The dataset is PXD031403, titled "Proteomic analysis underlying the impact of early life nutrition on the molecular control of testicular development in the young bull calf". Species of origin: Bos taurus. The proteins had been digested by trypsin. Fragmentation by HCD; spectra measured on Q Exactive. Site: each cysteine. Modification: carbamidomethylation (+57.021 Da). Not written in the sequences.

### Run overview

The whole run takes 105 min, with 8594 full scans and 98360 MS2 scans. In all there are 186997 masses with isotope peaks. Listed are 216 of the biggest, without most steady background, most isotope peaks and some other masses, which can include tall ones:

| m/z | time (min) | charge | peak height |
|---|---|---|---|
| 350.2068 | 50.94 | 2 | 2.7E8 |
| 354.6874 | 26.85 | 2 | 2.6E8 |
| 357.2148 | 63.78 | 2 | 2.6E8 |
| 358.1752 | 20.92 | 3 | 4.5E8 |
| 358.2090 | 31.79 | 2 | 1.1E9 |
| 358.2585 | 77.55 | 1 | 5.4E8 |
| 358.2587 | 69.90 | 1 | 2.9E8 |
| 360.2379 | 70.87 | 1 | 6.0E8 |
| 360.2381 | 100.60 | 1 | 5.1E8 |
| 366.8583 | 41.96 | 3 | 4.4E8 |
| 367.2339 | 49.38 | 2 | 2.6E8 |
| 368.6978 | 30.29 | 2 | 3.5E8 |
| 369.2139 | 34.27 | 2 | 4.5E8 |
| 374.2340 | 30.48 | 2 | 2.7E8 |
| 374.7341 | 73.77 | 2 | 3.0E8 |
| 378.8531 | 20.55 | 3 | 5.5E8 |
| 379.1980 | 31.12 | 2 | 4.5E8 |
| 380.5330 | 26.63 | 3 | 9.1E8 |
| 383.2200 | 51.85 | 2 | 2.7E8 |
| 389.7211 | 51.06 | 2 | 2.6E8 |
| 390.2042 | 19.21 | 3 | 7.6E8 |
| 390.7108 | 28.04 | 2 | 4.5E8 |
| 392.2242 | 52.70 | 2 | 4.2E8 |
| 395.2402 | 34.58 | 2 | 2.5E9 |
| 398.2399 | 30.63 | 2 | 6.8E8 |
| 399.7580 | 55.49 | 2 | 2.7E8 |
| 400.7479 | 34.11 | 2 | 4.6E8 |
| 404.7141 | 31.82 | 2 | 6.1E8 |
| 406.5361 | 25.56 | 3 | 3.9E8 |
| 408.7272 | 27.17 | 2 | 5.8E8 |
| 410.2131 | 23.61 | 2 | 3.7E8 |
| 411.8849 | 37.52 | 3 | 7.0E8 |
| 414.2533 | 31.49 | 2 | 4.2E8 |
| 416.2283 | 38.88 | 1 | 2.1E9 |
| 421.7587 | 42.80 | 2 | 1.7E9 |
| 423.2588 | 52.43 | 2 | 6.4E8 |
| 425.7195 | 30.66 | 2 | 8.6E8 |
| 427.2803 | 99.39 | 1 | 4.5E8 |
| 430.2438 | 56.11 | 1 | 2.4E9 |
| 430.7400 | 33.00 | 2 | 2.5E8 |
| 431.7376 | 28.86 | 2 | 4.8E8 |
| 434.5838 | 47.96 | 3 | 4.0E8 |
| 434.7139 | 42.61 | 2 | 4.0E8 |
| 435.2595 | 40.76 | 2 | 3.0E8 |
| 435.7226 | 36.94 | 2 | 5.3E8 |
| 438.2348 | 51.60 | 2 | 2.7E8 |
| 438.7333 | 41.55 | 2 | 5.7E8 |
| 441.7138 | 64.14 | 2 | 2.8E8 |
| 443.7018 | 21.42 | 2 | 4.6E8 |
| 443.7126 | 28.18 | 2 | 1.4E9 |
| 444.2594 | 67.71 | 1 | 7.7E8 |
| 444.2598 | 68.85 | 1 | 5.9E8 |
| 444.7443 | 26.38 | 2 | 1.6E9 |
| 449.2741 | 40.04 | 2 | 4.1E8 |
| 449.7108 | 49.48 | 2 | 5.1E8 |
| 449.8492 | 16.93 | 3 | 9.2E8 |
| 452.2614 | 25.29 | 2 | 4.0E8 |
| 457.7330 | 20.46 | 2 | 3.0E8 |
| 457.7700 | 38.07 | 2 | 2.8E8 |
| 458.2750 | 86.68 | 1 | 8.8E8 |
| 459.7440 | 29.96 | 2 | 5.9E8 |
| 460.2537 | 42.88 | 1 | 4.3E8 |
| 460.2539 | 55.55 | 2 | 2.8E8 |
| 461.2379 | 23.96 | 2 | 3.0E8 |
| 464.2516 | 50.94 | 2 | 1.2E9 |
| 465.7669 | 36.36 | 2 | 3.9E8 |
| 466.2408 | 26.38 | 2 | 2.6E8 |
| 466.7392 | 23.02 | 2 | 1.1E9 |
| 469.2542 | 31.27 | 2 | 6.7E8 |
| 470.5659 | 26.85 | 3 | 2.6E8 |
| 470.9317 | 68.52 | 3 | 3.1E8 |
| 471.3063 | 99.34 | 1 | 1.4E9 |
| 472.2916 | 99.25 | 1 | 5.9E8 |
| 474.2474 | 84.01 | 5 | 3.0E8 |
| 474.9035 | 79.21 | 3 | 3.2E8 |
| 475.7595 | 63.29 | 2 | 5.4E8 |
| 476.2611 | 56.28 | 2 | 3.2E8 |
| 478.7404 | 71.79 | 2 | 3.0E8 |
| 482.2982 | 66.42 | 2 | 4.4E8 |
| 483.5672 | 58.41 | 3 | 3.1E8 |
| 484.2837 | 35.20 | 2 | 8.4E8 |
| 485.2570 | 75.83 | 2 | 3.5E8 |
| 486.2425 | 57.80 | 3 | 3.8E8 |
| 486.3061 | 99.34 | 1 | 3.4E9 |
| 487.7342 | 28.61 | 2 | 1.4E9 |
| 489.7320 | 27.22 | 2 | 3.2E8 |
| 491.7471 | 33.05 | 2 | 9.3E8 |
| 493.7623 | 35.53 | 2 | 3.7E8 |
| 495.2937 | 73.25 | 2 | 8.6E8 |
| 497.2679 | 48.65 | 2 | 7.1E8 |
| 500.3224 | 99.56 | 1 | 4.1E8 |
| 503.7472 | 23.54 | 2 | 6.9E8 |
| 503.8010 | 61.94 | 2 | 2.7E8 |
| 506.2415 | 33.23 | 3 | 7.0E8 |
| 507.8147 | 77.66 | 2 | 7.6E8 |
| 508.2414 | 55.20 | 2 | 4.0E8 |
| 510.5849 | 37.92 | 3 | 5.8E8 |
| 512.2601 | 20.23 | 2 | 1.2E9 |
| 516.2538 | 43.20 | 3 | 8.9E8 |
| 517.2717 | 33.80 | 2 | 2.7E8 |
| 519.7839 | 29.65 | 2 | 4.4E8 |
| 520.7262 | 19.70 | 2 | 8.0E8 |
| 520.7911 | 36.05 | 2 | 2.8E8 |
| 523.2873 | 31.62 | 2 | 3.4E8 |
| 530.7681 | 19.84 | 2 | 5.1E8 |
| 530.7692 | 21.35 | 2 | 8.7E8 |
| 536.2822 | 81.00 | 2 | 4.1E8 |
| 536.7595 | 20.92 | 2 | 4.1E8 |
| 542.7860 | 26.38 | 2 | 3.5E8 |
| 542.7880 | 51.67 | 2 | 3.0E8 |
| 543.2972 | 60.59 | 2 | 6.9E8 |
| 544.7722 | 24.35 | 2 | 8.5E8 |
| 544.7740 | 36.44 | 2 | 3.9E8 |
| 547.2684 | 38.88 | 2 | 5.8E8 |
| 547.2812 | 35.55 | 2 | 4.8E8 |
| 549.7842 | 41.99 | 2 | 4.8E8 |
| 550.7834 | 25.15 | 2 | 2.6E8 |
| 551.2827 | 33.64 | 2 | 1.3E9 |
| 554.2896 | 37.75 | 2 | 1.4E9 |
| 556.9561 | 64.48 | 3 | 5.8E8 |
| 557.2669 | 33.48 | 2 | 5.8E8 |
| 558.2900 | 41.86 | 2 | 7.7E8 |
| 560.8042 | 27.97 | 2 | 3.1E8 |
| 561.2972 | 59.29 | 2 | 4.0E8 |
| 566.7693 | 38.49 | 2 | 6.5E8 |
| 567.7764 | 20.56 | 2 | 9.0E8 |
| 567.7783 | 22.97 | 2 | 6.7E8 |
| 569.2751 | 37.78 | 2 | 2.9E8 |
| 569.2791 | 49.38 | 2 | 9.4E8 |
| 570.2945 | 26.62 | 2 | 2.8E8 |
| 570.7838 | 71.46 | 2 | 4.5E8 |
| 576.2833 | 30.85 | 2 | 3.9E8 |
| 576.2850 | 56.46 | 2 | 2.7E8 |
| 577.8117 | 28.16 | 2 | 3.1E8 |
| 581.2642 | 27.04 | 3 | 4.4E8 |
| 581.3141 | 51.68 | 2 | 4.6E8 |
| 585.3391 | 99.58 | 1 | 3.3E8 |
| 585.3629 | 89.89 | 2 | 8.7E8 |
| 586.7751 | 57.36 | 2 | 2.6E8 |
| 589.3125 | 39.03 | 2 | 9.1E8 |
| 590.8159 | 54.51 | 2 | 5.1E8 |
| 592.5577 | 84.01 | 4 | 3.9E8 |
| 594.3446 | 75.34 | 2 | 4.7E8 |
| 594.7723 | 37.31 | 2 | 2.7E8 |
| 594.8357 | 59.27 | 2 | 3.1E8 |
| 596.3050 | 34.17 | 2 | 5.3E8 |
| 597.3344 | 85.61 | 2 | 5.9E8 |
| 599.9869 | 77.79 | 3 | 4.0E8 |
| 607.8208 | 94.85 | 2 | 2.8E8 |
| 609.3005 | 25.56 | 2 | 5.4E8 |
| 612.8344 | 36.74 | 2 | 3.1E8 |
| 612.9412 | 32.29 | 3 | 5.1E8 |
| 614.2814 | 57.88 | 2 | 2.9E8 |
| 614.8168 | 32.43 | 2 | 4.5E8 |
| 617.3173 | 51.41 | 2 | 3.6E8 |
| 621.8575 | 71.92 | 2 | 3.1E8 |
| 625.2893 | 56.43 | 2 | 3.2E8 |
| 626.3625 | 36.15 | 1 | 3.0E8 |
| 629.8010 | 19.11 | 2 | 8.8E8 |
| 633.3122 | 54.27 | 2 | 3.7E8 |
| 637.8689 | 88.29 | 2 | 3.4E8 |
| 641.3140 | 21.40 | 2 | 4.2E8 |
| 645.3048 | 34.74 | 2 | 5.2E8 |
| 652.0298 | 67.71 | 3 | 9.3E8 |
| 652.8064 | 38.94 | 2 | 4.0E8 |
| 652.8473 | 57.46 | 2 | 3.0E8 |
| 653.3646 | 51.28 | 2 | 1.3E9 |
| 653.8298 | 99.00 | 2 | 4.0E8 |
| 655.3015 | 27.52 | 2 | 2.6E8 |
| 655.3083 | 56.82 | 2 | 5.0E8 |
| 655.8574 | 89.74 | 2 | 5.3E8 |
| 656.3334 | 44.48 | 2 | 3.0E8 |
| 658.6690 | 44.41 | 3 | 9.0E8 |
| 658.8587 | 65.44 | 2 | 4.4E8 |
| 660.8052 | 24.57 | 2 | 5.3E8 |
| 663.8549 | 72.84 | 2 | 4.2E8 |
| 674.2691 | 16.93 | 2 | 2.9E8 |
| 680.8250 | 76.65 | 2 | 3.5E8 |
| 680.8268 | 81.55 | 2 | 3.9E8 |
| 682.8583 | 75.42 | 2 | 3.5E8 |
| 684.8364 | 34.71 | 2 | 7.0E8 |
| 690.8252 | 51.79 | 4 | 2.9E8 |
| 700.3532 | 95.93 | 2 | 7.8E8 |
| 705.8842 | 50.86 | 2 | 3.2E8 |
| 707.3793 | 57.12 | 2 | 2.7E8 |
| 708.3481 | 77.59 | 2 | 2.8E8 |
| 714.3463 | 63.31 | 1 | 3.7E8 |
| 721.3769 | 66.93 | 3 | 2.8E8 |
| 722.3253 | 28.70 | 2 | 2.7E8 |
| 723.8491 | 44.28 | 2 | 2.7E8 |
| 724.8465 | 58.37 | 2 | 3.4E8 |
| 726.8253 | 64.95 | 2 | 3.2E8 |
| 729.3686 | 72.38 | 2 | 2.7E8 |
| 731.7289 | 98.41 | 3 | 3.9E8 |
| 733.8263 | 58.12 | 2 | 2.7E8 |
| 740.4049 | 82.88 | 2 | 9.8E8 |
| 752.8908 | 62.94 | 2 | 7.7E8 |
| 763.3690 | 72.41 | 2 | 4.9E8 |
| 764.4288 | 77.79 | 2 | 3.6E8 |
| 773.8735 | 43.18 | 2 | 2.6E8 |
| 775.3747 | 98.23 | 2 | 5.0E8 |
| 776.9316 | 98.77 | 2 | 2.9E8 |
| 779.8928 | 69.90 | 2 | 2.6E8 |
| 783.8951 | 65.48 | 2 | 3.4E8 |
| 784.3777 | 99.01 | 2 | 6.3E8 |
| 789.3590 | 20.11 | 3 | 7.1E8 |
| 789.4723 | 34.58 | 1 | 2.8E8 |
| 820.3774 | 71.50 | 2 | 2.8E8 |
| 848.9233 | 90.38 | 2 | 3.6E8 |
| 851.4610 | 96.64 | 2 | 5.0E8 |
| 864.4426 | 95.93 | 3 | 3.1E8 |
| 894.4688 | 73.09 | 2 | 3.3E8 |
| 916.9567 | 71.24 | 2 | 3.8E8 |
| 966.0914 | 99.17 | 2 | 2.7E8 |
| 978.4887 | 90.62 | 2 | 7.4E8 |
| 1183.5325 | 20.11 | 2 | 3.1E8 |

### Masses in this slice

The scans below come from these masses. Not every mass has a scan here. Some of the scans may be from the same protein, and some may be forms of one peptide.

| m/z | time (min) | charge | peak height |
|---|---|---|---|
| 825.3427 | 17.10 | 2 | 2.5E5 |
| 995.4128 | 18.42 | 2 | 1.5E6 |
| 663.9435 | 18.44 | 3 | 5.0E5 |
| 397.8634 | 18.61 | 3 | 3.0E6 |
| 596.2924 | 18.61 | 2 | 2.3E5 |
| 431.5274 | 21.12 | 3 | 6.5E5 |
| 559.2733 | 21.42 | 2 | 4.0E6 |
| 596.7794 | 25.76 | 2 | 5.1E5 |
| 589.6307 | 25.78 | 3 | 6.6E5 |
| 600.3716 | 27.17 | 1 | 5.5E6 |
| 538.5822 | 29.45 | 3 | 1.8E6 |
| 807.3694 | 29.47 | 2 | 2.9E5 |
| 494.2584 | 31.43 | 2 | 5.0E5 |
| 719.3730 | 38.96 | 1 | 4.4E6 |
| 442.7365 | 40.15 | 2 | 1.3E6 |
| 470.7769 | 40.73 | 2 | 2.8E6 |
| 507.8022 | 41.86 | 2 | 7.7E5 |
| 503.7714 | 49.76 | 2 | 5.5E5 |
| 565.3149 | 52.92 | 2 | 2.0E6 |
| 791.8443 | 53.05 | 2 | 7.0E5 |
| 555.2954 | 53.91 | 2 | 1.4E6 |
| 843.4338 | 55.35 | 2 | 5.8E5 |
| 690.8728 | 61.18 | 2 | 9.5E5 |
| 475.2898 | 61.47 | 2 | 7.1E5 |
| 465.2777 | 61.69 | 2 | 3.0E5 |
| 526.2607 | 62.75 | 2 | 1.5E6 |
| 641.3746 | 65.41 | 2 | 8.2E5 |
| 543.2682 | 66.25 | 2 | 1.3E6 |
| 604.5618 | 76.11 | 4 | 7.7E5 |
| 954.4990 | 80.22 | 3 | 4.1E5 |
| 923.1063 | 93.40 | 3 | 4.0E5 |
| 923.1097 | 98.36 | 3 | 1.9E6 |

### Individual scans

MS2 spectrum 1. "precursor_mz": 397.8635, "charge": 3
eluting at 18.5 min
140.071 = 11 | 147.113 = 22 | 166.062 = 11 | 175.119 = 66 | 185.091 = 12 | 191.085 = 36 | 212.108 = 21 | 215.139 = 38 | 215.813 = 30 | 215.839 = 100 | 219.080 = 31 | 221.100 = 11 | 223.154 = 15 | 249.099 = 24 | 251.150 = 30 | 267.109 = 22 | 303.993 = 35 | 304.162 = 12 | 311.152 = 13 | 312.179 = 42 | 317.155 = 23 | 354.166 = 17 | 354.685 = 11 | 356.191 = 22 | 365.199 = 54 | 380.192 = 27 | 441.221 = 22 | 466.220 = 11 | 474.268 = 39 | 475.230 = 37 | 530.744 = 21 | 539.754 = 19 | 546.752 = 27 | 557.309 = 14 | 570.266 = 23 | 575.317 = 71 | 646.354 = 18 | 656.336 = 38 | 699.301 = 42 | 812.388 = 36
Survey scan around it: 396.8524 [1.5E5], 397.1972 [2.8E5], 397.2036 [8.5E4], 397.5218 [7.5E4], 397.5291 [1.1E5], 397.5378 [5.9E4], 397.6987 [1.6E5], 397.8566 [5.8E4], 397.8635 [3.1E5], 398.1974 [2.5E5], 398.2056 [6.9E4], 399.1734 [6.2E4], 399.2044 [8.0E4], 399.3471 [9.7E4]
Likeliest peptide: LEHLEEEHR (99%)
From: Plectin (PLEC, E1BF59)
Annotation:
y1	175.119
y5	699.301
y2	312.179
a2	215.139
y7^2	475.230
y6	812.388
b3	380.192
y4	570.266
y7^3	317.155
y3	441.221
y3-18^2	212.108
y8-18^2	530.744
y8^2	539.754
y7-18^2	466.220

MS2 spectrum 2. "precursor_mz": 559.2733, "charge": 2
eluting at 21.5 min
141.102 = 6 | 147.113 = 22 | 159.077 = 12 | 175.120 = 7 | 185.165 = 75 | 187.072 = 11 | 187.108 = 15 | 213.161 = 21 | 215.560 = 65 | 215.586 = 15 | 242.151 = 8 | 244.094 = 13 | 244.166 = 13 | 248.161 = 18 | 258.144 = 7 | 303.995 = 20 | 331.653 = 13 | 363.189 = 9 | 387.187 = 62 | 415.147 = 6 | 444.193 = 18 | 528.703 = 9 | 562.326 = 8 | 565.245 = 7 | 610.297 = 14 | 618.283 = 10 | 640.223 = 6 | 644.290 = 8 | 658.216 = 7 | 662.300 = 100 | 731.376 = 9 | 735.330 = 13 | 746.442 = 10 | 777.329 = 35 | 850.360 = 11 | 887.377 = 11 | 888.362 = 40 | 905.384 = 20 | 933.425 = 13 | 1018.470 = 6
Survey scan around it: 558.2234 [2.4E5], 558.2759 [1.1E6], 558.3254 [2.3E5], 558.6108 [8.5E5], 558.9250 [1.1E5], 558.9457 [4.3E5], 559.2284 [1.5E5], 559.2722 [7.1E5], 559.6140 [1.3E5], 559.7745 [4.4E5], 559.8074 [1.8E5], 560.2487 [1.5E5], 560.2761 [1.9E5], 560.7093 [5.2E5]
Likeliest peptide: VLQDPSDDTK (99%)
From: Plectin (PLEC, E1BF59)
Annotation:
y6	662.300
a2	185.165
y8-17	888.362
y7	777.329
y1	147.113
b2	213.161
y8	905.384
y2	248.161
y8-18^2	444.193
int QD	244.094
y6^2	331.653
y8-18	887.377
y3	363.189
int LQ	242.151
y6-18	644.290
y5	565.245
y9	1018.470
int DPSD	415.147

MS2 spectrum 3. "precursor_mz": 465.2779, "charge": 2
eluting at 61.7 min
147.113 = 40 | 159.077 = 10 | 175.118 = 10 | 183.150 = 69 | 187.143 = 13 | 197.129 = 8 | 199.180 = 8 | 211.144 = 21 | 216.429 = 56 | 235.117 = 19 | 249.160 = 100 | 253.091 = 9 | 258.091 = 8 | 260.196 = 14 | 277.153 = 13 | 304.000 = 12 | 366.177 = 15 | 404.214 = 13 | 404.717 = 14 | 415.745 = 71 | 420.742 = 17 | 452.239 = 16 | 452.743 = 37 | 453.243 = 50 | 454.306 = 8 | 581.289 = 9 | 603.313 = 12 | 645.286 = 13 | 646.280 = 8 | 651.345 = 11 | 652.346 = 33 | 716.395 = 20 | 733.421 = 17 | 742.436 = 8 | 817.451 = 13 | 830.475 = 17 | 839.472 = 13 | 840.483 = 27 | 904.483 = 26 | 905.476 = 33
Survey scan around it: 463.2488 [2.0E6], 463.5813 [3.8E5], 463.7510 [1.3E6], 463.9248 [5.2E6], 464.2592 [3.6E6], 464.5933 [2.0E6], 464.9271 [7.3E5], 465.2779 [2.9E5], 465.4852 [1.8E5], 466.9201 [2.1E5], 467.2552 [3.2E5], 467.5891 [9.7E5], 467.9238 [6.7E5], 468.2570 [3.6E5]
Likeliest peptide: VPCLVTLK (95%)
From: Transcription activation suppressor (TASOR, A0AAA9S166)
Annotation:
y7^2	415.745
y1	147.113
b6-18	652.346
y6-17	716.395
y7	830.475
y6	733.421
b4-18	452.239
y2	260.196
b2	197.129

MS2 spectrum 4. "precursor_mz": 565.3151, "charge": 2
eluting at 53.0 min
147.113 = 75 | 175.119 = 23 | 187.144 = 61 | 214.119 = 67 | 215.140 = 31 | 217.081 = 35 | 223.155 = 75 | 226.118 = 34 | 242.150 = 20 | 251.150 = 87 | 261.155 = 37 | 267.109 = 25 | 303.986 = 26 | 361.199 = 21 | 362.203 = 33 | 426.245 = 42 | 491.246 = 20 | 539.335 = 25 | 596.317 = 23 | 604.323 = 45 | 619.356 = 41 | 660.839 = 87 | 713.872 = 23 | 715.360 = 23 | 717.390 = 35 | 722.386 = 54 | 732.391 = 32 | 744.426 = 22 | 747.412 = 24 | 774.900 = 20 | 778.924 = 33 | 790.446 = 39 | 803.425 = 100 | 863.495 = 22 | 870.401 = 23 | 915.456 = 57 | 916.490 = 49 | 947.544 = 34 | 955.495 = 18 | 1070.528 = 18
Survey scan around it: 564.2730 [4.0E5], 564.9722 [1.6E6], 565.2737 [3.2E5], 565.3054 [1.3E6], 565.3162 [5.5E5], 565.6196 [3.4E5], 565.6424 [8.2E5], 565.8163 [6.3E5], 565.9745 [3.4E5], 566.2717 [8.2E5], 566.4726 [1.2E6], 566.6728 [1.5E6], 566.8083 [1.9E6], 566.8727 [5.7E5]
Likeliest peptide: GGVLAQIESQK (99%)
From: C-type lectin domain family 18 member C (MRCL, A6QQ44)
Annotation:
y7	803.425
y1	147.113
b3	214.119
y5	604.323
y3	362.203
y6	732.391
y6-17	715.360
y4	491.246

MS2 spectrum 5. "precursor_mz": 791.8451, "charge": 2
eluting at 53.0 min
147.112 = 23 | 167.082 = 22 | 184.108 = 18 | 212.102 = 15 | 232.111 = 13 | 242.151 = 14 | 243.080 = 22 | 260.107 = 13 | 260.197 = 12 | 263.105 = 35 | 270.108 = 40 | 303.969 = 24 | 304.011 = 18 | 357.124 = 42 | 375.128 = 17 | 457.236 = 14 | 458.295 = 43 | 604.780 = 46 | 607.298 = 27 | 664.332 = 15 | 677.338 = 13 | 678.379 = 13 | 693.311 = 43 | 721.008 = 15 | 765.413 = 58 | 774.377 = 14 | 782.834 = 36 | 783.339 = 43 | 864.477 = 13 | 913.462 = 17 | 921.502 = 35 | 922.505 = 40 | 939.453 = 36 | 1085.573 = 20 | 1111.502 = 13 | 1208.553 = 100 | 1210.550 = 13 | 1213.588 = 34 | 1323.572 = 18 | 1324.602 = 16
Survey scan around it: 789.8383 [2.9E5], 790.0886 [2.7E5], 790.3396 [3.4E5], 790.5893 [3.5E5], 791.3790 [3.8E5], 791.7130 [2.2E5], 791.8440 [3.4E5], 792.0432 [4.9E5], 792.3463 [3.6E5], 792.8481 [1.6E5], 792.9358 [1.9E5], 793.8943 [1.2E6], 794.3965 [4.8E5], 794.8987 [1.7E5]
Likeliest peptide: QMDPGDFVNSSETR (90%)
From: CLIP-associating protein 1 (CLASP2, A0AAA9SFG5)
Annotation:
y11	1208.553
y11^2	604.780
prec-17^2	783.339
y6	693.311
b3-18	357.124
int DPG	270.108
y8	939.453
prec-18^2	782.834
b2-17	243.080
y12	1323.572
b3	375.128
y7-18	774.377
a2	232.111
b2	260.107
y10	1111.502

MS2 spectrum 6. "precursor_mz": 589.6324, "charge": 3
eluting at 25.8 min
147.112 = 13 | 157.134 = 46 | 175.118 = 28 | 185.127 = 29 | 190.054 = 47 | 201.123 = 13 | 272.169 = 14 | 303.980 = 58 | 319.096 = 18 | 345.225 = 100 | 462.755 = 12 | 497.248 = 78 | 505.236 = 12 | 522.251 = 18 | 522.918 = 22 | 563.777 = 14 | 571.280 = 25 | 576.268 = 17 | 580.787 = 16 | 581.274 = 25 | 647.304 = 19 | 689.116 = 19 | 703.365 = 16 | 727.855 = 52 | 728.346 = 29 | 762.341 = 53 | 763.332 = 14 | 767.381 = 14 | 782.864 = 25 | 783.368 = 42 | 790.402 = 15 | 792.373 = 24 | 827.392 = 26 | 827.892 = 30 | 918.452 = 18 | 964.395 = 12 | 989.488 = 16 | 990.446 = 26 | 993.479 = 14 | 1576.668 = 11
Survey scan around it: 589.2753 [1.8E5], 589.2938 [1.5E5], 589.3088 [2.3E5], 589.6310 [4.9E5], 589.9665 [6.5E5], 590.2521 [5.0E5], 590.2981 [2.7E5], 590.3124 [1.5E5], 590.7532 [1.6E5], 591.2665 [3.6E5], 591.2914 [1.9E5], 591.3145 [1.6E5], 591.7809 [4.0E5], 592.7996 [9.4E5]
Likeliest peptide: LAQAEQHAQSLQEASR (99%)
From: FYVE and coiled-coil domain autophagy adaptor 1 (FYCO1, A0AAA9SH98)
Annotation:
a2	157.134
y14-17^2	783.368
y15^2 M+1	827.892
b2	185.127
y1	175.118
y15^2	827.392
y14-18^2	782.864
y8	918.452
b11-17^2	580.787
y6	703.365
y9	989.488
y7	790.402
y10^2	563.777

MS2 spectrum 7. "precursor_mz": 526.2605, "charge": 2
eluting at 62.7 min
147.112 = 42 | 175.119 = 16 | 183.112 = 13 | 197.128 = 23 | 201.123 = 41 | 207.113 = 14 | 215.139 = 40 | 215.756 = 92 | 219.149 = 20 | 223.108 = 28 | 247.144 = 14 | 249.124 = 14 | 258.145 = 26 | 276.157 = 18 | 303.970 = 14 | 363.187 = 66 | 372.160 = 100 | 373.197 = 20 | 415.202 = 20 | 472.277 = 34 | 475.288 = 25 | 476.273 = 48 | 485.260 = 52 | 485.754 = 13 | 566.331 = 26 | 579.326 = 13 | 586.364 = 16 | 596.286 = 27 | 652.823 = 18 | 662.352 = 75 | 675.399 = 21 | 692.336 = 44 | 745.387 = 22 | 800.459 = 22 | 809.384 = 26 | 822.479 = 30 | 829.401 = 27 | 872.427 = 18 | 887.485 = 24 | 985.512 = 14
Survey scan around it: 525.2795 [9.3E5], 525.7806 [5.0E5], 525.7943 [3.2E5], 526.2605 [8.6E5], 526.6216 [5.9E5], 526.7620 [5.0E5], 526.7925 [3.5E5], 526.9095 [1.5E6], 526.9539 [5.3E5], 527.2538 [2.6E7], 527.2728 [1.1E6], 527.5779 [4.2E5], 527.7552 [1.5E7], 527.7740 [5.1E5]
Likeliest peptide: ELM[Oxidation]WLSEK (99%)
From: Plectin (PLEC, E1BF59)
Annotation:
b3-18	372.160
y5	662.352
y3	363.187
y4	476.273
y1	147.112
a2	215.139
y6	809.384
y2-18	258.145
y6-64	745.387
y2	276.157

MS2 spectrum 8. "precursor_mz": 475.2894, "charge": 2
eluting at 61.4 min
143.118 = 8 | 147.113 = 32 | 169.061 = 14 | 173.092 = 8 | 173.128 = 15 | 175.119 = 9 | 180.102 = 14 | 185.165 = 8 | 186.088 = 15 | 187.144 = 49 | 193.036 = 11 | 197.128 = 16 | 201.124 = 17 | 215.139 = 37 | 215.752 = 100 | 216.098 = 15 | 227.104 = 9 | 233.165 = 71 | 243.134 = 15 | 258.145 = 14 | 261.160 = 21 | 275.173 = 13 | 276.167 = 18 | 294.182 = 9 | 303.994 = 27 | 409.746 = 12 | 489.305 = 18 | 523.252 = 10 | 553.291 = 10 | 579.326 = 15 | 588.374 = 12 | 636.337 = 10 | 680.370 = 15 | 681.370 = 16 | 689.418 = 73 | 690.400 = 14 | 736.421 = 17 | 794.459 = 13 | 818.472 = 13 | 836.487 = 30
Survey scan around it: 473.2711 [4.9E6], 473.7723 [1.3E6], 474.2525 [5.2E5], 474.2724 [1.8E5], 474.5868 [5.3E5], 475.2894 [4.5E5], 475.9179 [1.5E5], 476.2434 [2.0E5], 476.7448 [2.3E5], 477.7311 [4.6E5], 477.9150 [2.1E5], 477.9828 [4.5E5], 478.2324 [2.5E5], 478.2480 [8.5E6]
Likeliest peptide: IFTVTLQK (99%)
From: Exocyst complex component (EXOC6, F1N005)
Annotation:
y6	689.418
a2	233.165
y1	147.113
y7	836.487
b2	261.160
y4	489.305
y2-17	258.145
y2	275.173
y7-18	818.472
y7-18^2	409.746
y5	588.374

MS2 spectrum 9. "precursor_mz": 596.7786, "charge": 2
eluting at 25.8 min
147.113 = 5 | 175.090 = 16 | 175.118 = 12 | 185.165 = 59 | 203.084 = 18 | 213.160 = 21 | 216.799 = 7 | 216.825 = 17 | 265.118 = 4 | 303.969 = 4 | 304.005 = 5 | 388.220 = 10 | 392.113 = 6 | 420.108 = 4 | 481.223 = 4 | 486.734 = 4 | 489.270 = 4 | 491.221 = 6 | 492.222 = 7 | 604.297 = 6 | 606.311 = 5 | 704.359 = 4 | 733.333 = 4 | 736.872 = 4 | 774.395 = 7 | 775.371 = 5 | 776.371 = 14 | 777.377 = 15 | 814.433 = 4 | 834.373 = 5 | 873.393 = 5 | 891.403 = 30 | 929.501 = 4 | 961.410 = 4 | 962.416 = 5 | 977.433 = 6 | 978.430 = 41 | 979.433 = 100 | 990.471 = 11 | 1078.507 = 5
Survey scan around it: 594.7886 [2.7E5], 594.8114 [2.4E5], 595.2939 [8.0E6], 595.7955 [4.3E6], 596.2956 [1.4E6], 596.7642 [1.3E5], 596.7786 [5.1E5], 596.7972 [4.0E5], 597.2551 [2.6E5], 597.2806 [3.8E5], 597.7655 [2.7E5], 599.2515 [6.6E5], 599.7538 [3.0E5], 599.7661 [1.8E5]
Likeliest peptide: AMVGTEDTPGSK (99%)
From: Solute carrier organic anion transporter family member (SLCO2B1, A0AAA9SAU6)
Annotation:
y9	891.403
b2	203.084
a2	175.090
y10	990.471
y4	388.220
y6	604.297
y9-18	873.393
y1	147.113
y8	834.373
y5	489.270
y10-18^2	486.734
y7	733.333

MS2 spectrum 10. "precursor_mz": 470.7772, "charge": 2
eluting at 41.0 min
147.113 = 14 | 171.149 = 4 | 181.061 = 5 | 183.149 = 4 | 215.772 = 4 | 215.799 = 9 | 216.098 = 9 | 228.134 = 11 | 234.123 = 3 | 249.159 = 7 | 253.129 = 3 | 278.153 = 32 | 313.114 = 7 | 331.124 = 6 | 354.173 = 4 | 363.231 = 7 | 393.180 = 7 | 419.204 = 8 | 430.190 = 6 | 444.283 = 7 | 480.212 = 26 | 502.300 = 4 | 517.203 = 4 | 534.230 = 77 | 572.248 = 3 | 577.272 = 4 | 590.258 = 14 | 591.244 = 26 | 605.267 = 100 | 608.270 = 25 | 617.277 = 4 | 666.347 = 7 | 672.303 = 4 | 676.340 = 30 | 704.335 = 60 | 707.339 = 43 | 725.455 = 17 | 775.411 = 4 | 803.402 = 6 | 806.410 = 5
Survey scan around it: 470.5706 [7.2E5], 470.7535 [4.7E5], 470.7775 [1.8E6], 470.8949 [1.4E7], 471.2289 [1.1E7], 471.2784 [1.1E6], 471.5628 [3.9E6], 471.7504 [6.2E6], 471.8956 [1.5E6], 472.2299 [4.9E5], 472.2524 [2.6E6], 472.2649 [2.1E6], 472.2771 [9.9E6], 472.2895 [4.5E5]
Likeliest peptide: SQPALPISK (90%)
From: Lymphocyte specific protein 1 (LSP1, A0AAA9S939)
Annotation:
y7	725.455
y1	147.113
b2	216.098
y7^2	363.231
y4	444.283
Apparently also in the isolation window: RFDDAVVQSDMK (3+, m/z 470.89): y2 278.153, y3 393.180, b3 419.204, y4 480.212, b4 534.230, b5 605.267, y5 608.270, b6 704.335, y6 707.339, b7 803.402, y7 806.410

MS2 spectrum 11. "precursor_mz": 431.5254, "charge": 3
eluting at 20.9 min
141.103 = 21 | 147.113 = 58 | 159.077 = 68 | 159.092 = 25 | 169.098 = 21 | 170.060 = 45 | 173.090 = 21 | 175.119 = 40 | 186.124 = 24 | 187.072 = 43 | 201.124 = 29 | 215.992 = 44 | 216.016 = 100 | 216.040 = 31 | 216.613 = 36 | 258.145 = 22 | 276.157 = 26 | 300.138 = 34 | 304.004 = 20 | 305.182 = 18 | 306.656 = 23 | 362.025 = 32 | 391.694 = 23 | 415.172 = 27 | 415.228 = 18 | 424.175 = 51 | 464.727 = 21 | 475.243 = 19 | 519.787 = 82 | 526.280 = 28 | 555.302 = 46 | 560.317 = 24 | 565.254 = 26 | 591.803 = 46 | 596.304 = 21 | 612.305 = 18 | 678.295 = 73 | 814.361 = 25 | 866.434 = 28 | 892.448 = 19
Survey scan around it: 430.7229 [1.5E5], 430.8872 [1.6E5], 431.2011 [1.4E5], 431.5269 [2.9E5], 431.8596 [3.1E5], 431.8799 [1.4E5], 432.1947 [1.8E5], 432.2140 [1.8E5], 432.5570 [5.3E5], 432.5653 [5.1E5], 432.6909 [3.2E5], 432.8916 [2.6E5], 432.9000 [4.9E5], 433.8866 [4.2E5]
Likeliest peptide: YSDLSDHHYR (90%)
From: RNA-binding protein 7 (RBM7, Q3MHY8)
Annotation:
y1	175.119
y9^2	565.254
y6	814.361
y4^2	306.656
y3	475.243
y4	612.305

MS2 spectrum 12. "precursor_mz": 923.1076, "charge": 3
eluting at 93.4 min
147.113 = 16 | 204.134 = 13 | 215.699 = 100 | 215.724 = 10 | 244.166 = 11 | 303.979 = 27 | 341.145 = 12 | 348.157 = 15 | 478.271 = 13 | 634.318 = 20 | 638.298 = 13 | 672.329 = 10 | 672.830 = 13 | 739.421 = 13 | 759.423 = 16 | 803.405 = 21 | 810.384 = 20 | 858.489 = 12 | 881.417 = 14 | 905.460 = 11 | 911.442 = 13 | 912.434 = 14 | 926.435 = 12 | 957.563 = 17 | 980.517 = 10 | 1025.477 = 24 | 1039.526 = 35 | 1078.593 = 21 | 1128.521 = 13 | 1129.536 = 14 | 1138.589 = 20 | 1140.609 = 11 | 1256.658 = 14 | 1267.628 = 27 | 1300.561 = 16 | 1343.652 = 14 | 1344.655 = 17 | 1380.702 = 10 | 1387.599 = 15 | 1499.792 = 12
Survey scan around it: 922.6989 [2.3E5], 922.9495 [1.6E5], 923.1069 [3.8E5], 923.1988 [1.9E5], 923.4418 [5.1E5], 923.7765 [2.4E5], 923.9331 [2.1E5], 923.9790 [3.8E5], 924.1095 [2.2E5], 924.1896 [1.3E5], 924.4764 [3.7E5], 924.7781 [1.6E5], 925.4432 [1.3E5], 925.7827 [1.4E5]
Likeliest peptide: FEALAAHDALVELSGAM[Oxidation]NTTACSLMK (99%)
From: Fumarate hydratase, mitochondrial (FH, Q148D3)
Annotation:
b10	1039.526
b12	1267.628
y9	1025.477
b11	1138.589
b12^2	634.318
y7	810.384
y1	147.113
y12	1300.561
y13	1387.599
b3	348.157
y17-18^2	912.434
y5	638.298
y8	911.442
y4	478.271
b9	926.435
b13	1380.702
Apparently also in the isolation window: M[Oxidation]SINAEEVVVGDLVEVK (2+, m/z 923.98): y7 759.423, y8 858.489, y9 957.563, y14 1499.792

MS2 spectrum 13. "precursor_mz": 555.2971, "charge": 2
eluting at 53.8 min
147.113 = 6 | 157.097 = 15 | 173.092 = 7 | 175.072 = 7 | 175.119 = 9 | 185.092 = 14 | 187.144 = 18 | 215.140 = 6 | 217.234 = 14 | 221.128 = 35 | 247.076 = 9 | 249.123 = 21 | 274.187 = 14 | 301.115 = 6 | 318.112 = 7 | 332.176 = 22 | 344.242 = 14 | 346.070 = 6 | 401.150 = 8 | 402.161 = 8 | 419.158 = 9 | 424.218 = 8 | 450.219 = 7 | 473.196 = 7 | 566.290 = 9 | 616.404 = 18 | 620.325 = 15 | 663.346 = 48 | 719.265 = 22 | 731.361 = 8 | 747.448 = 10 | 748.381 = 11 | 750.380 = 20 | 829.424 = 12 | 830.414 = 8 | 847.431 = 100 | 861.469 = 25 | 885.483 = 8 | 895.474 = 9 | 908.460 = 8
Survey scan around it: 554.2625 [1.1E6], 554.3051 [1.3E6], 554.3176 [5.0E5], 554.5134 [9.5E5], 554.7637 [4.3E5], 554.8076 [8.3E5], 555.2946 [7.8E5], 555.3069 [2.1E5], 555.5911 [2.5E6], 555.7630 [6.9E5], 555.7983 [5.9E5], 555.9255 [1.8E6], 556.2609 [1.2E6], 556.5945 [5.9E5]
Likeliest peptide: TFLQAVSSEK (99%)
From: Large ribosomal subunit protein mL53 (MRPL53, Q2HJF1)
Annotation:
a2	221.128
y8	861.469
b2	249.123
y6	620.325
y7	748.381
y7-17	731.361
y4	450.219
y1	147.113

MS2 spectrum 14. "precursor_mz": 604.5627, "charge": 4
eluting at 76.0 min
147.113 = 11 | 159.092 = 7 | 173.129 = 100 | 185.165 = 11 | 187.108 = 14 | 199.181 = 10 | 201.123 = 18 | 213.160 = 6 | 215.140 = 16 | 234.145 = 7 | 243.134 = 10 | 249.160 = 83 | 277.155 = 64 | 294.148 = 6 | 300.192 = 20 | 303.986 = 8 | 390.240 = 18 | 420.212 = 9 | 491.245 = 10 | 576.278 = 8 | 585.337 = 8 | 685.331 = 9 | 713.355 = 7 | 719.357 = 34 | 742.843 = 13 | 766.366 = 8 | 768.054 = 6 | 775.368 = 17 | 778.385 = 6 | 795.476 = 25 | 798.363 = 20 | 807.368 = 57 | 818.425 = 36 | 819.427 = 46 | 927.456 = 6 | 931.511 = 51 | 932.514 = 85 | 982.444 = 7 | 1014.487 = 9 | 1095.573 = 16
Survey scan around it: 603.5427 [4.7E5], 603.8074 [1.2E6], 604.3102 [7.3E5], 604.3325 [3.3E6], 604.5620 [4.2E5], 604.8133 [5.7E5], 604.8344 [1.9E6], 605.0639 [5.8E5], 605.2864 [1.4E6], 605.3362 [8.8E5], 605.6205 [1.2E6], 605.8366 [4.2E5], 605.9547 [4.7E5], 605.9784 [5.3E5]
Likeliest peptide: LEAQHQALVTLWHQLHTDM[Oxidation]K (90%)
From: Plectin (PLEC, E1BF59)
Annotation:
y13^2	819.427
a2	215.140
y1	147.113
b2	243.134
Imm-W	159.092
y11^2	713.355
y2	294.148
b7	778.385
y19^3	768.054

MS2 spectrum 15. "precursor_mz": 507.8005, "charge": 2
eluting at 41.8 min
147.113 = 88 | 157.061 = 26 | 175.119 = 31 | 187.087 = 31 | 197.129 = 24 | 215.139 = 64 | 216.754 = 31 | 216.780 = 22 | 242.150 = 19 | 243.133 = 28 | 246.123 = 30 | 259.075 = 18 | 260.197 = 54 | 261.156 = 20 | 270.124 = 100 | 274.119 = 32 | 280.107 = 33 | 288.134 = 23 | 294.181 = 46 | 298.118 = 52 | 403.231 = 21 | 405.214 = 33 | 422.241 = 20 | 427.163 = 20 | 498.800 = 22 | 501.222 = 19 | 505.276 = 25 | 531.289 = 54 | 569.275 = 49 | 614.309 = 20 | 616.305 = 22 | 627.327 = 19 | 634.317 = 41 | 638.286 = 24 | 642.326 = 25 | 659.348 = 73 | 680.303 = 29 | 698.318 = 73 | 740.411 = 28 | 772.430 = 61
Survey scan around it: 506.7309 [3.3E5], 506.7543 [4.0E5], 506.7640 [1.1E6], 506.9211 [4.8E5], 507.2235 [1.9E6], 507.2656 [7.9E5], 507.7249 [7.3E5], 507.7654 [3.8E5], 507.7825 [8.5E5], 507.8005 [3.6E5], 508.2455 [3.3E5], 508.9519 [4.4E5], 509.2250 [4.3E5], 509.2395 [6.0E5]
Likeliest peptide: QSLQQLAVK (50%)
From: Poly(ADP-ribose) polymerase family member 9 (PARP9, F6R6Y8), if the peptide is right
Annotation:
y1	147.113
prec-18^2	498.800

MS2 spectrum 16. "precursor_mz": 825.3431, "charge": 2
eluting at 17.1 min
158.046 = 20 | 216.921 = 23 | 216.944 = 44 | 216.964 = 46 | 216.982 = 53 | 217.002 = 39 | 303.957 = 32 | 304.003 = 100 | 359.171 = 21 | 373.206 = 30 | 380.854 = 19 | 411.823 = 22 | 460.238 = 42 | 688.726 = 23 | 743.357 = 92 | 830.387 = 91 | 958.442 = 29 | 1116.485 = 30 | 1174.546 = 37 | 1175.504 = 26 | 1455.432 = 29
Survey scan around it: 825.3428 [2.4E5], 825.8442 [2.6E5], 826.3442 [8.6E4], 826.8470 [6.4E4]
Likeliest peptide: GEDSSSEQSPADSPEK (90%)
From: Solute carrier organic anion transporter family member (SLCO2B1, A0AAA9SAU6)
Annotation:
y7	743.357
y8	830.387
y4	460.238
y3	373.206
y9	958.442

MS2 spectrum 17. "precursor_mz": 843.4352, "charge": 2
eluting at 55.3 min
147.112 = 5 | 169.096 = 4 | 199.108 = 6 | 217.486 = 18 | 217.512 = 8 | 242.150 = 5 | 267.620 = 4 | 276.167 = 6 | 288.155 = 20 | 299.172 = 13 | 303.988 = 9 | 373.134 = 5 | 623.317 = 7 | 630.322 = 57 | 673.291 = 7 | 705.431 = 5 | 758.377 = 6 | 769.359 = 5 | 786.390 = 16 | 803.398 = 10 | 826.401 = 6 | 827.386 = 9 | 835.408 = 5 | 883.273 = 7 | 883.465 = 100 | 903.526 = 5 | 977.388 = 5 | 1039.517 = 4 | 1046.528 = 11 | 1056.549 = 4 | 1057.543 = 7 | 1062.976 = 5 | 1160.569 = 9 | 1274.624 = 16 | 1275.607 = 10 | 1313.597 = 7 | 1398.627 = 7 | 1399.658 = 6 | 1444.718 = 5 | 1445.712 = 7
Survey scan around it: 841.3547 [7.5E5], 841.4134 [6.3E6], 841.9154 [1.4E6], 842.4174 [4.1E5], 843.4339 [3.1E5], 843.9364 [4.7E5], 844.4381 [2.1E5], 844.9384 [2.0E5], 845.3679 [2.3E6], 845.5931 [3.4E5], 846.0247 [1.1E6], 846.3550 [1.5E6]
Likeliest peptide: LQGLNNYPGVPQETR (99%)
From: Poly(ADP-ribose) polymerase family member 9 (PARP9, F6R6Y8)
Annotation:
y8	883.465
y5	630.322
y11	1274.624
b3	299.172
y9	1046.528
b7	803.398
y10	1160.569
y13 M+1	1445.712
b6-17	623.317
y2	276.167
y13	1444.718
b2	242.150
b10	1056.549
b10-17	1039.517

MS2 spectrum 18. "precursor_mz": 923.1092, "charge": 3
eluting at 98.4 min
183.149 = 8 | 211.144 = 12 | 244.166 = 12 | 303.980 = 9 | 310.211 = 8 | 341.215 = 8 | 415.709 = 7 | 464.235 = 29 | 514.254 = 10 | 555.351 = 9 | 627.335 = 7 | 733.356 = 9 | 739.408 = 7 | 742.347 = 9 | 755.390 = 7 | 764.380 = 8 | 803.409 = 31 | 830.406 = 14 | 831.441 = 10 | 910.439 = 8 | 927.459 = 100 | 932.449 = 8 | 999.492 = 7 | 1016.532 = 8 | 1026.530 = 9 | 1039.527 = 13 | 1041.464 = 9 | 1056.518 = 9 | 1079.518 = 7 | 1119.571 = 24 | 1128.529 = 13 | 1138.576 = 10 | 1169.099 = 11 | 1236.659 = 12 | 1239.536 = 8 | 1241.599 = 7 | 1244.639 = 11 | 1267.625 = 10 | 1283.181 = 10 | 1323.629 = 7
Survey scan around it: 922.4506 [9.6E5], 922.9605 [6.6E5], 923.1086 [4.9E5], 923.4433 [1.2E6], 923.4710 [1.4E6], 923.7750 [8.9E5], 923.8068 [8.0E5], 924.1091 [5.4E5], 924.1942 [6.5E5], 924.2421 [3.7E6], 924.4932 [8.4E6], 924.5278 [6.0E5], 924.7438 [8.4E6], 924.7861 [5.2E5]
Same precursor as scan 12, but 5 min later. A modification may sit on another residue here, which would move the fragments between the two sites. The peaks in common include scan 12's b10, b11 and b12.
Likeliest peptide: FEALAAHDALVELSGAMNTTACSLM[Oxidation]K (50%); FEALAAHDALVELSGAM[Oxidation]NTTACSLMK (5%)
From: Fumarate hydratase, mitochondrial (FH, Q148D3), if the peptide is right
Annotation (top candidate):
b10	1039.527
b22-18^2	1128.529
b11	1138.576
b12	1267.625
y9	1041.464
y14-17^2	742.347

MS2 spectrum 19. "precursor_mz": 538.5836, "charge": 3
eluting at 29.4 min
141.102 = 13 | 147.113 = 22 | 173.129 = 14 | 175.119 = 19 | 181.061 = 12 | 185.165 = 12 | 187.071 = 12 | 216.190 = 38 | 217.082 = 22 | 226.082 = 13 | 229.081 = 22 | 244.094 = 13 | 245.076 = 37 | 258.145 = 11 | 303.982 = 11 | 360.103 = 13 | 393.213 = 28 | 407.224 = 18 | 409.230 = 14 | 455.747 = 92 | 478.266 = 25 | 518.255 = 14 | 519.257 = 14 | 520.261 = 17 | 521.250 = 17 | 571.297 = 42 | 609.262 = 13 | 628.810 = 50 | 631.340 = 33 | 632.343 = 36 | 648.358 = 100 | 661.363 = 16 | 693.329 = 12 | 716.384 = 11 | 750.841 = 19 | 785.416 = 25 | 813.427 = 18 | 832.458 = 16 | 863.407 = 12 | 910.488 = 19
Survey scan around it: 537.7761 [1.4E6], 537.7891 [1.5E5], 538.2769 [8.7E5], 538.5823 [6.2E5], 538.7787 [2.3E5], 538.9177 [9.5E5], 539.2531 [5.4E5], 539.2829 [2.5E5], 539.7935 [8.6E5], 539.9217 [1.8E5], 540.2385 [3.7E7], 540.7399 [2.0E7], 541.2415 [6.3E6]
Likeliest peptide: [Acetyl]-ADEDGEGIHPAAPHR (99%)
From: Sorting nexin-27 (SNX27, A5PKA5)
Annotation:
y6	648.358
y12^2	628.810
y11^2	571.297
int DE	245.076
y7^2	393.213
y7	785.416
y9^2	478.266
int DE-28	217.082
b2	229.081
y14^2	750.841
y1	175.119
y3	409.230
int GEG	244.094
int DED	360.103
int GEG-18	226.082
y13^2	693.329
int GE	187.071

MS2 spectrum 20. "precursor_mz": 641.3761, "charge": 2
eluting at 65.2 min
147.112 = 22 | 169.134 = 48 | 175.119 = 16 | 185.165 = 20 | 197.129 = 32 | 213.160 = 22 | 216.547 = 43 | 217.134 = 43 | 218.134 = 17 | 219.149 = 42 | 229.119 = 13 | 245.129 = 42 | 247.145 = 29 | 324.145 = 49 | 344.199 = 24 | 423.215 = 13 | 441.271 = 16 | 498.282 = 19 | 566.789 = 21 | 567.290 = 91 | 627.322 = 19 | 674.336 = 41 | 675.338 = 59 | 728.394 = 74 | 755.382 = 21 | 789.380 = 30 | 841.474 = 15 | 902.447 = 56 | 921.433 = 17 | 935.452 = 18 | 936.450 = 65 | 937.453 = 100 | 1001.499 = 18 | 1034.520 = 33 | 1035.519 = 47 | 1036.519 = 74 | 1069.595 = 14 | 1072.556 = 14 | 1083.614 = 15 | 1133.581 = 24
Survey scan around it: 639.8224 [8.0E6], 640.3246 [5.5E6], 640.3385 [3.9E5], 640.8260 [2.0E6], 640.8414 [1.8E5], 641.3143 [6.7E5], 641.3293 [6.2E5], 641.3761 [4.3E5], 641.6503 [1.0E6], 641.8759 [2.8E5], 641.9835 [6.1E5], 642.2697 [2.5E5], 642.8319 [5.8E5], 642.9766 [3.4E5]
Likeliest peptide: IVVELPPSVNSK (90%)
From: Prostaglandin reductase-3 (PTGR3, Q24K16)
Annotation:
y7	728.394
b2	213.160
y1	147.112
a2	185.165
b4	441.271
y8	841.474
y10	1069.595
Apparently also in the isolation window: FPVFNPATEEK (2+, m/z 639.82): b2 245.129, b3 344.199, y6 674.336, y8 935.452, y9 1034.520

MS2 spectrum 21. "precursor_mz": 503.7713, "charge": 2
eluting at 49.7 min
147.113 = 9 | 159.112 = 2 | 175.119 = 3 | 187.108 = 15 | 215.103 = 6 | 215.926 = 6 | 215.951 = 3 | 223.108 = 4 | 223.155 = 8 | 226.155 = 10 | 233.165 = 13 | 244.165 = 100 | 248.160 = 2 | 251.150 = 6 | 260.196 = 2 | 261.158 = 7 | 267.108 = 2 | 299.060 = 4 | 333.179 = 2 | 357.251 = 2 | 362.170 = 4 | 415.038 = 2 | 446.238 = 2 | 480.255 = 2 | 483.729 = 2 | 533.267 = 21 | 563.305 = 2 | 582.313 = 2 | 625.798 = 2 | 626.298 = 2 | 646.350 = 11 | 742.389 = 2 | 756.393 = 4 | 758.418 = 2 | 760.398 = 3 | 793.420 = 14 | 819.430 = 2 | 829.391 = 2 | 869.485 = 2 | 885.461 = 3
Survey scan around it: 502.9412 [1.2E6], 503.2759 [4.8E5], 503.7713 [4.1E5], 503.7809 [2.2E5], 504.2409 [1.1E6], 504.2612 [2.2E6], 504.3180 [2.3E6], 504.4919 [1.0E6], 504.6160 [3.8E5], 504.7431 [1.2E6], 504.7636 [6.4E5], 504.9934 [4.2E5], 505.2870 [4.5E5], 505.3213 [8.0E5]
Likeliest peptide: HILYFGEK (90%)
From: Poly(ADP-ribose) polymerase family member 9 (PARP9, F6R6Y8)
Annotation:
y1	147.113
a2	223.155
b2	251.150
y6	756.393
y4	480.255
y7	869.485
y3	333.179

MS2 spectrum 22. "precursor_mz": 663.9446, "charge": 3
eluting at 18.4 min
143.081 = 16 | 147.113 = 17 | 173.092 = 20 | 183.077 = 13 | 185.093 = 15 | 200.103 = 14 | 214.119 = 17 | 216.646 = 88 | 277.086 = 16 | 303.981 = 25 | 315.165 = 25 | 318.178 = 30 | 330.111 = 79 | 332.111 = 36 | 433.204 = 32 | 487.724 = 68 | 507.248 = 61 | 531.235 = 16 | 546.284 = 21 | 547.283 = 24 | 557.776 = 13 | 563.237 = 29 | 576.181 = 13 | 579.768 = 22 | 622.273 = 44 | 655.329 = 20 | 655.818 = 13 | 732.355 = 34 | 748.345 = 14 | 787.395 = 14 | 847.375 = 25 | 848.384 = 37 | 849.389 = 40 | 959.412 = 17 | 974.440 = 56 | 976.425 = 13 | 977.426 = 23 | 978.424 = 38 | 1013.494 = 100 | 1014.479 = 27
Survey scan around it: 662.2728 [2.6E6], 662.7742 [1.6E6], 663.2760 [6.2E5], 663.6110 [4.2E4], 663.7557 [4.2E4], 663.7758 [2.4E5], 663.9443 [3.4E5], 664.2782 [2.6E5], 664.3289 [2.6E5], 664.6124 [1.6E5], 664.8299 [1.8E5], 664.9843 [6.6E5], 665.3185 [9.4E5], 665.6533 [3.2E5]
Likeliest peptide: AQDEDEGSPSPEQSEQEK (90%)
From: Lymphocyte specific protein 1 (LSP1, A0AAA9S939)
Annotation:
y8^2	487.724
y8	974.440
y10^2	579.768
y1	147.113
y9^2	531.235
b2	200.103
y6	748.345
b2-17	183.077
Apparently also in the isolation window: AAATPESQEPQAK (2+, m/z 664.33): b2 143.081, b3 214.119, b4 315.165, y7 787.395, y9 1013.494

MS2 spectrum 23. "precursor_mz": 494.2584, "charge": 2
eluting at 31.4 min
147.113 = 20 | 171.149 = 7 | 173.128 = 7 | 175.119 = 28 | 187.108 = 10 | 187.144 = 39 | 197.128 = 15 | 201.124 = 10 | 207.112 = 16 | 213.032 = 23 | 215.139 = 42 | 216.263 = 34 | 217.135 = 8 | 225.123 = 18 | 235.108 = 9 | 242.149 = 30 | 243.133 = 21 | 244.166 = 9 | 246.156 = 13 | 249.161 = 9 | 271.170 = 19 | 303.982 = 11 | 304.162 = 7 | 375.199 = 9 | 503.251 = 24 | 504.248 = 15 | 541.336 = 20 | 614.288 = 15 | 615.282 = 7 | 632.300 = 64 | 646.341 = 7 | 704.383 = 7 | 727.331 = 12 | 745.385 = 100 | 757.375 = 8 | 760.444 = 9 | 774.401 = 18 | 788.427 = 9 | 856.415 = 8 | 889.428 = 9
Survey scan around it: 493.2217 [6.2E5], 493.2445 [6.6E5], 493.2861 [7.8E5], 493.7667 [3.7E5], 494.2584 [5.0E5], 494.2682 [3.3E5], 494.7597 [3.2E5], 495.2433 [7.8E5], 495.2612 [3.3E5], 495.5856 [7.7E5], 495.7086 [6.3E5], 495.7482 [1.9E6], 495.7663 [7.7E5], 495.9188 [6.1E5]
Likeliest peptide: ELLEQEAR (99%)
From: FYVE and coiled-coil domain autophagy adaptor 1 (FYCO1, A0AAA9SH98)
Annotation:
y6	745.385
y5	632.300
a2	215.139
y1	175.119
b2	243.133
b2-18	225.123
y5-18	614.288
y2	246.156
y3	375.199

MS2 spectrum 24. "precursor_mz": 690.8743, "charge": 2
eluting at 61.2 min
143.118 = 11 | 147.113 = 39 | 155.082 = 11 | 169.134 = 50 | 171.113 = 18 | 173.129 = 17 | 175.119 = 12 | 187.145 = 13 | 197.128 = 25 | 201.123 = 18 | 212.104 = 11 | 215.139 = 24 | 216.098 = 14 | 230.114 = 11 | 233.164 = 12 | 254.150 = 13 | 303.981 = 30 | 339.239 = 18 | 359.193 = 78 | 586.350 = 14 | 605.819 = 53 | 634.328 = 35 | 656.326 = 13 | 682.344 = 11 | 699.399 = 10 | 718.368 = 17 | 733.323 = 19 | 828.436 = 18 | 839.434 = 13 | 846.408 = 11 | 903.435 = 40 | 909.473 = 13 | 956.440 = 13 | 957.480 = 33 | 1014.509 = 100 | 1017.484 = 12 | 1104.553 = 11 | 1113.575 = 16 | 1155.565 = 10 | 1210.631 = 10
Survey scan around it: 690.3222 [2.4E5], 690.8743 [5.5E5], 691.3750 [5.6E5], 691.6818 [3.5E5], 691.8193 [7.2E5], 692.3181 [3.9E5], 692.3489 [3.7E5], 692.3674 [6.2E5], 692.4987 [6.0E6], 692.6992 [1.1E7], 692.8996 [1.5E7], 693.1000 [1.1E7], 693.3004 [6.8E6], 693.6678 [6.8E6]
Likeliest peptide: IGPVGEELQVPDK (99%)
From: Solute carrier organic anion transporter family member (SLCO2B1, A0AAA9SAU6)
Annotation:
y9	1014.509
y3	359.193
y11^2	605.819
int PV-28	169.134
y1	147.113
y12^2	634.328
y8	957.480
int PV	197.128
y7	828.436
b2	171.113
y10	1113.575
int GPV	254.150
a2	143.118
b7	682.344
int GP	155.082
y11	1210.631
y6	699.399

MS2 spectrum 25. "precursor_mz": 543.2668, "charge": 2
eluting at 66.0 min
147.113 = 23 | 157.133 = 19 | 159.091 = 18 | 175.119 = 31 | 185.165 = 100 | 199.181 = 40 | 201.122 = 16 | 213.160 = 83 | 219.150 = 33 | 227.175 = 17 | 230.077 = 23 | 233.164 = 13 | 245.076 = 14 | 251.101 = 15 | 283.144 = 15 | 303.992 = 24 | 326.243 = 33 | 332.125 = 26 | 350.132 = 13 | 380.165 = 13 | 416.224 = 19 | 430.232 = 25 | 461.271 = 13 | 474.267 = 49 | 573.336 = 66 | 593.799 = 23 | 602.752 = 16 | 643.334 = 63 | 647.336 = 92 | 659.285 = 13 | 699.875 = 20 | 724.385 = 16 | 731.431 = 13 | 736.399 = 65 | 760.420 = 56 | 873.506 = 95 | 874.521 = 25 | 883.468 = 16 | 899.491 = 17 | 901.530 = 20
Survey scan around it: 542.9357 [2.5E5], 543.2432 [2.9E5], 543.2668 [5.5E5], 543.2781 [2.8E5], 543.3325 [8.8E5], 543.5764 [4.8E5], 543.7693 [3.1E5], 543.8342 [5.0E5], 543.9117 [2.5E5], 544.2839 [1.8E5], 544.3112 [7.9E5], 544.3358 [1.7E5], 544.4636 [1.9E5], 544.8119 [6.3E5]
Likeliest peptide: DSFYVALDR (99%)
From: Guanine nucleotide exchange factor MSS4 (RABIF, Q32P83)
Annotation:
y5	573.336
y6	736.399
y4	474.267
y1	175.119
b3-18	332.125
y7	883.468
b3	350.132
Apparently also in the isolation window: LVLLGESAVGK (2+, m/z 543.33): y1 147.113, b2 213.160, b3 326.243, y5 461.271, y7 647.336, y8 760.420, y9 873.506

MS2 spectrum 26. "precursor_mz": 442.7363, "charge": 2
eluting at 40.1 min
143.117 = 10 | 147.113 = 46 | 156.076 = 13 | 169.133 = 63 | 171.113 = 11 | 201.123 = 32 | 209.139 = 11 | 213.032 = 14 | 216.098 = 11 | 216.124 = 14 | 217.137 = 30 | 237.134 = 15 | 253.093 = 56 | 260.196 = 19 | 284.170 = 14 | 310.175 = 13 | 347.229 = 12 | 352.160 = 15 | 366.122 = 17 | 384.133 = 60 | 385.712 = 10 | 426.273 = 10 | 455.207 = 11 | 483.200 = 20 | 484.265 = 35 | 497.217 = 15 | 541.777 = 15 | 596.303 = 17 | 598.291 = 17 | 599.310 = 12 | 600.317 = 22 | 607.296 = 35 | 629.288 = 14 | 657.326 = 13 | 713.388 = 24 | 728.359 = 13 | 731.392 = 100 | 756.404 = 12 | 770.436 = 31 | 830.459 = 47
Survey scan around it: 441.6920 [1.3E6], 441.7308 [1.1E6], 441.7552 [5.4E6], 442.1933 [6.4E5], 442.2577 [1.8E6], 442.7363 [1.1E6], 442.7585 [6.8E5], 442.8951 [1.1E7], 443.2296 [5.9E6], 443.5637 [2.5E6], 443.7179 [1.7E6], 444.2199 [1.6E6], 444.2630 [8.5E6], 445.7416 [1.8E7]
Likeliest peptide: GAMDHLLK (90%)
From: Prostaglandin reductase-3 (PTGR3, Q24K16)
Annotation:
y1	147.113
y2	260.196
y6	756.404

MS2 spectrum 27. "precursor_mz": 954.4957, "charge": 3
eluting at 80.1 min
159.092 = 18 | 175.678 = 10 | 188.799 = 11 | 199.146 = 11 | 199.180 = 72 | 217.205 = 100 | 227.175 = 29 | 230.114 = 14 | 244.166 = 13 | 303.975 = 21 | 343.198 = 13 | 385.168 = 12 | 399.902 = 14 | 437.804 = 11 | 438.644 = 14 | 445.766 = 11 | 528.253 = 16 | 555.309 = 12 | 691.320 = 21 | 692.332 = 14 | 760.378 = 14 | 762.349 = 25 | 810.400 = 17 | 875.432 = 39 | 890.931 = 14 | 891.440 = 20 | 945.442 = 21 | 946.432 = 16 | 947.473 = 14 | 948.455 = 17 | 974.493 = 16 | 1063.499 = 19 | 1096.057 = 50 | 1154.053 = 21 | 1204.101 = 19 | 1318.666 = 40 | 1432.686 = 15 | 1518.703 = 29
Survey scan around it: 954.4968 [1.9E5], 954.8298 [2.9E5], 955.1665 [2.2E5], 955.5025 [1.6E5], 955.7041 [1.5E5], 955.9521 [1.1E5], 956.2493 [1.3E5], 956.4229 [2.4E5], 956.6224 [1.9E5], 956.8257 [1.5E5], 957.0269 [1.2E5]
Likeliest peptide: LITGATNPTVLYVSGGNTQVIAYSEHR (90%)
From: tRNA N6-adenosine threonylcarbamoyltransferase (OSGEP, Q0VCI1)
Annotation:
a2	199.180
y20^2	1096.057
y7	875.432
b2	227.175
y6	762.349
y5	691.320
y16^2 M+1	891.440
y4	528.253
y8	974.493
y17^2	947.473
int TGA	230.114
y16^2	890.931
int ITGA	343.198

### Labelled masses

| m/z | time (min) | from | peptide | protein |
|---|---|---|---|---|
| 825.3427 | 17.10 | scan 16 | GEDSSSEQSPADSPEK | SLCO2B1 |
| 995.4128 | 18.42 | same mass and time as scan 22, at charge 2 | AQDEDEGSPSPEQSEQEK | LSP1 |
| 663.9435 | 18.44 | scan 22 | AQDEDEGSPSPEQSEQEK | LSP1 |
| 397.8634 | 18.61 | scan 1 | LEHLEEEHR | PLEC |
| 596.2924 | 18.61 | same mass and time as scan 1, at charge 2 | LEHLEEEHR | PLEC |
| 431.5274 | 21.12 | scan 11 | YSDLSDHHYR | RBM7 |
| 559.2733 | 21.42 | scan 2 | VLQDPSDDTK | PLEC |
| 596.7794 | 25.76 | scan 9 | AMVGTEDTPGSK | SLCO2B1 |
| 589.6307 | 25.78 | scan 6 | LAQAEQHAQSLQEASR | FYCO1 |
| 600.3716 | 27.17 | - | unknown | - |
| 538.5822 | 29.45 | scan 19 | [Acetyl]-ADEDGEGIHPAAPHR | SNX27 |
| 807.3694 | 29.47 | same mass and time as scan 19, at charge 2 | [Acetyl]-ADEDGEGIHPAAPHR | SNX27 |
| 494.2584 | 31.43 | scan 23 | ELLEQEAR | FYCO1 |
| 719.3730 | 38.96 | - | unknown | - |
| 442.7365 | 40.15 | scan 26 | GAMDHLLK | PTGR3 |
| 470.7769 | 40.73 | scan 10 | SQPALPISK | LSP1 |
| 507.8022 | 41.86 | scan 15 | QSLQQLAVK (uncertain) | PARP9, if the peptide is right |
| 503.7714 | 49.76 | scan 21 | HILYFGEK | PARP9 |
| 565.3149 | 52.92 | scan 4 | GGVLAQIESQK | MRCL |
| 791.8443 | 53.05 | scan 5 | QMDPGDFVNSSETR | CLASP2 |
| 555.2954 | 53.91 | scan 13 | TFLQAVSSEK | MRPL53 |
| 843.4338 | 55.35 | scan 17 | LQGLNNYPGVPQETR | PARP9 |
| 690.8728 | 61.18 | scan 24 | IGPVGEELQVPDK | SLCO2B1 |
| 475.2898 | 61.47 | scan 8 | IFTVTLQK | EXOC6 |
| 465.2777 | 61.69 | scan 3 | VPCLVTLK | TASOR |
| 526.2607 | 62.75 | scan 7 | ELM[Oxidation]WLSEK | PLEC |
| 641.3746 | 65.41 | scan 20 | IVVELPPSVNSK | PTGR3 |
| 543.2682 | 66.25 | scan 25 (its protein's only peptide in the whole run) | DSFYVALDR | RABIF (rests on one peptide) |
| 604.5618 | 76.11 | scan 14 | LEAQHQALVTLWHQLHTDM[Oxidation]K | PLEC |
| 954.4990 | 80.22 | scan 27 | LITGATNPTVLYVSGGNTQVIAYSEHR | OSGEP |
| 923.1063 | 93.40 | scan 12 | FEALAAHDALVELSGAM[Oxidation]NTTACSLMK | Fumarate hydratase, mitochondrial (Q148D3) |
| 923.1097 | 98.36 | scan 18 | FEALAAHDALVELSGAMNTTACSLM[Oxidation]K (uncertain) | Fumarate hydratase, mitochondrial (Q148D3), if the peptide is right |

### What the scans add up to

- Scans 1, 2, 7 and 14: 4 peptides of Plectin (PLEC, E1BF59). These scans cover residues 754-761, 998-1017, 2724-2732 and 2966-2975 of its 4671 residues.
- Scans 6 and 23: 2 peptides of FYVE and coiled-coil domain autophagy adaptor 1 (FYCO1, A0AAA9SH98). These scans cover residues 504-511 and 962-977 of its 1454 residues.
- Scans 9, 16 and 24: 3 peptides of Solute carrier organic anion transporter family member (SLCO2B1, A0AAA9SAU6). These scans cover residues 13-25, 29-40 and 333-348 of its 716 residues.
- Scans 10 and 22: 2 peptides of Lymphocyte specific protein 1 (LSP1, A0AAA9S939). These scans cover residues 222-239 and 413-421 of its 534 residues.
- Scans 17 and 21: 2 peptides of Poly(ADP-ribose) polymerase family member 9 (PARP9, F6R6Y8). These scans cover residues 497-511 and 554-561 of its 854 residues. Scan 15 may belong here too.
- Scans 20 and 26: 2 peptides of Prostaglandin reductase-3 (PTGR3, Q24K16). These scans cover residues 314-321 and 365-376 of its 377 residues.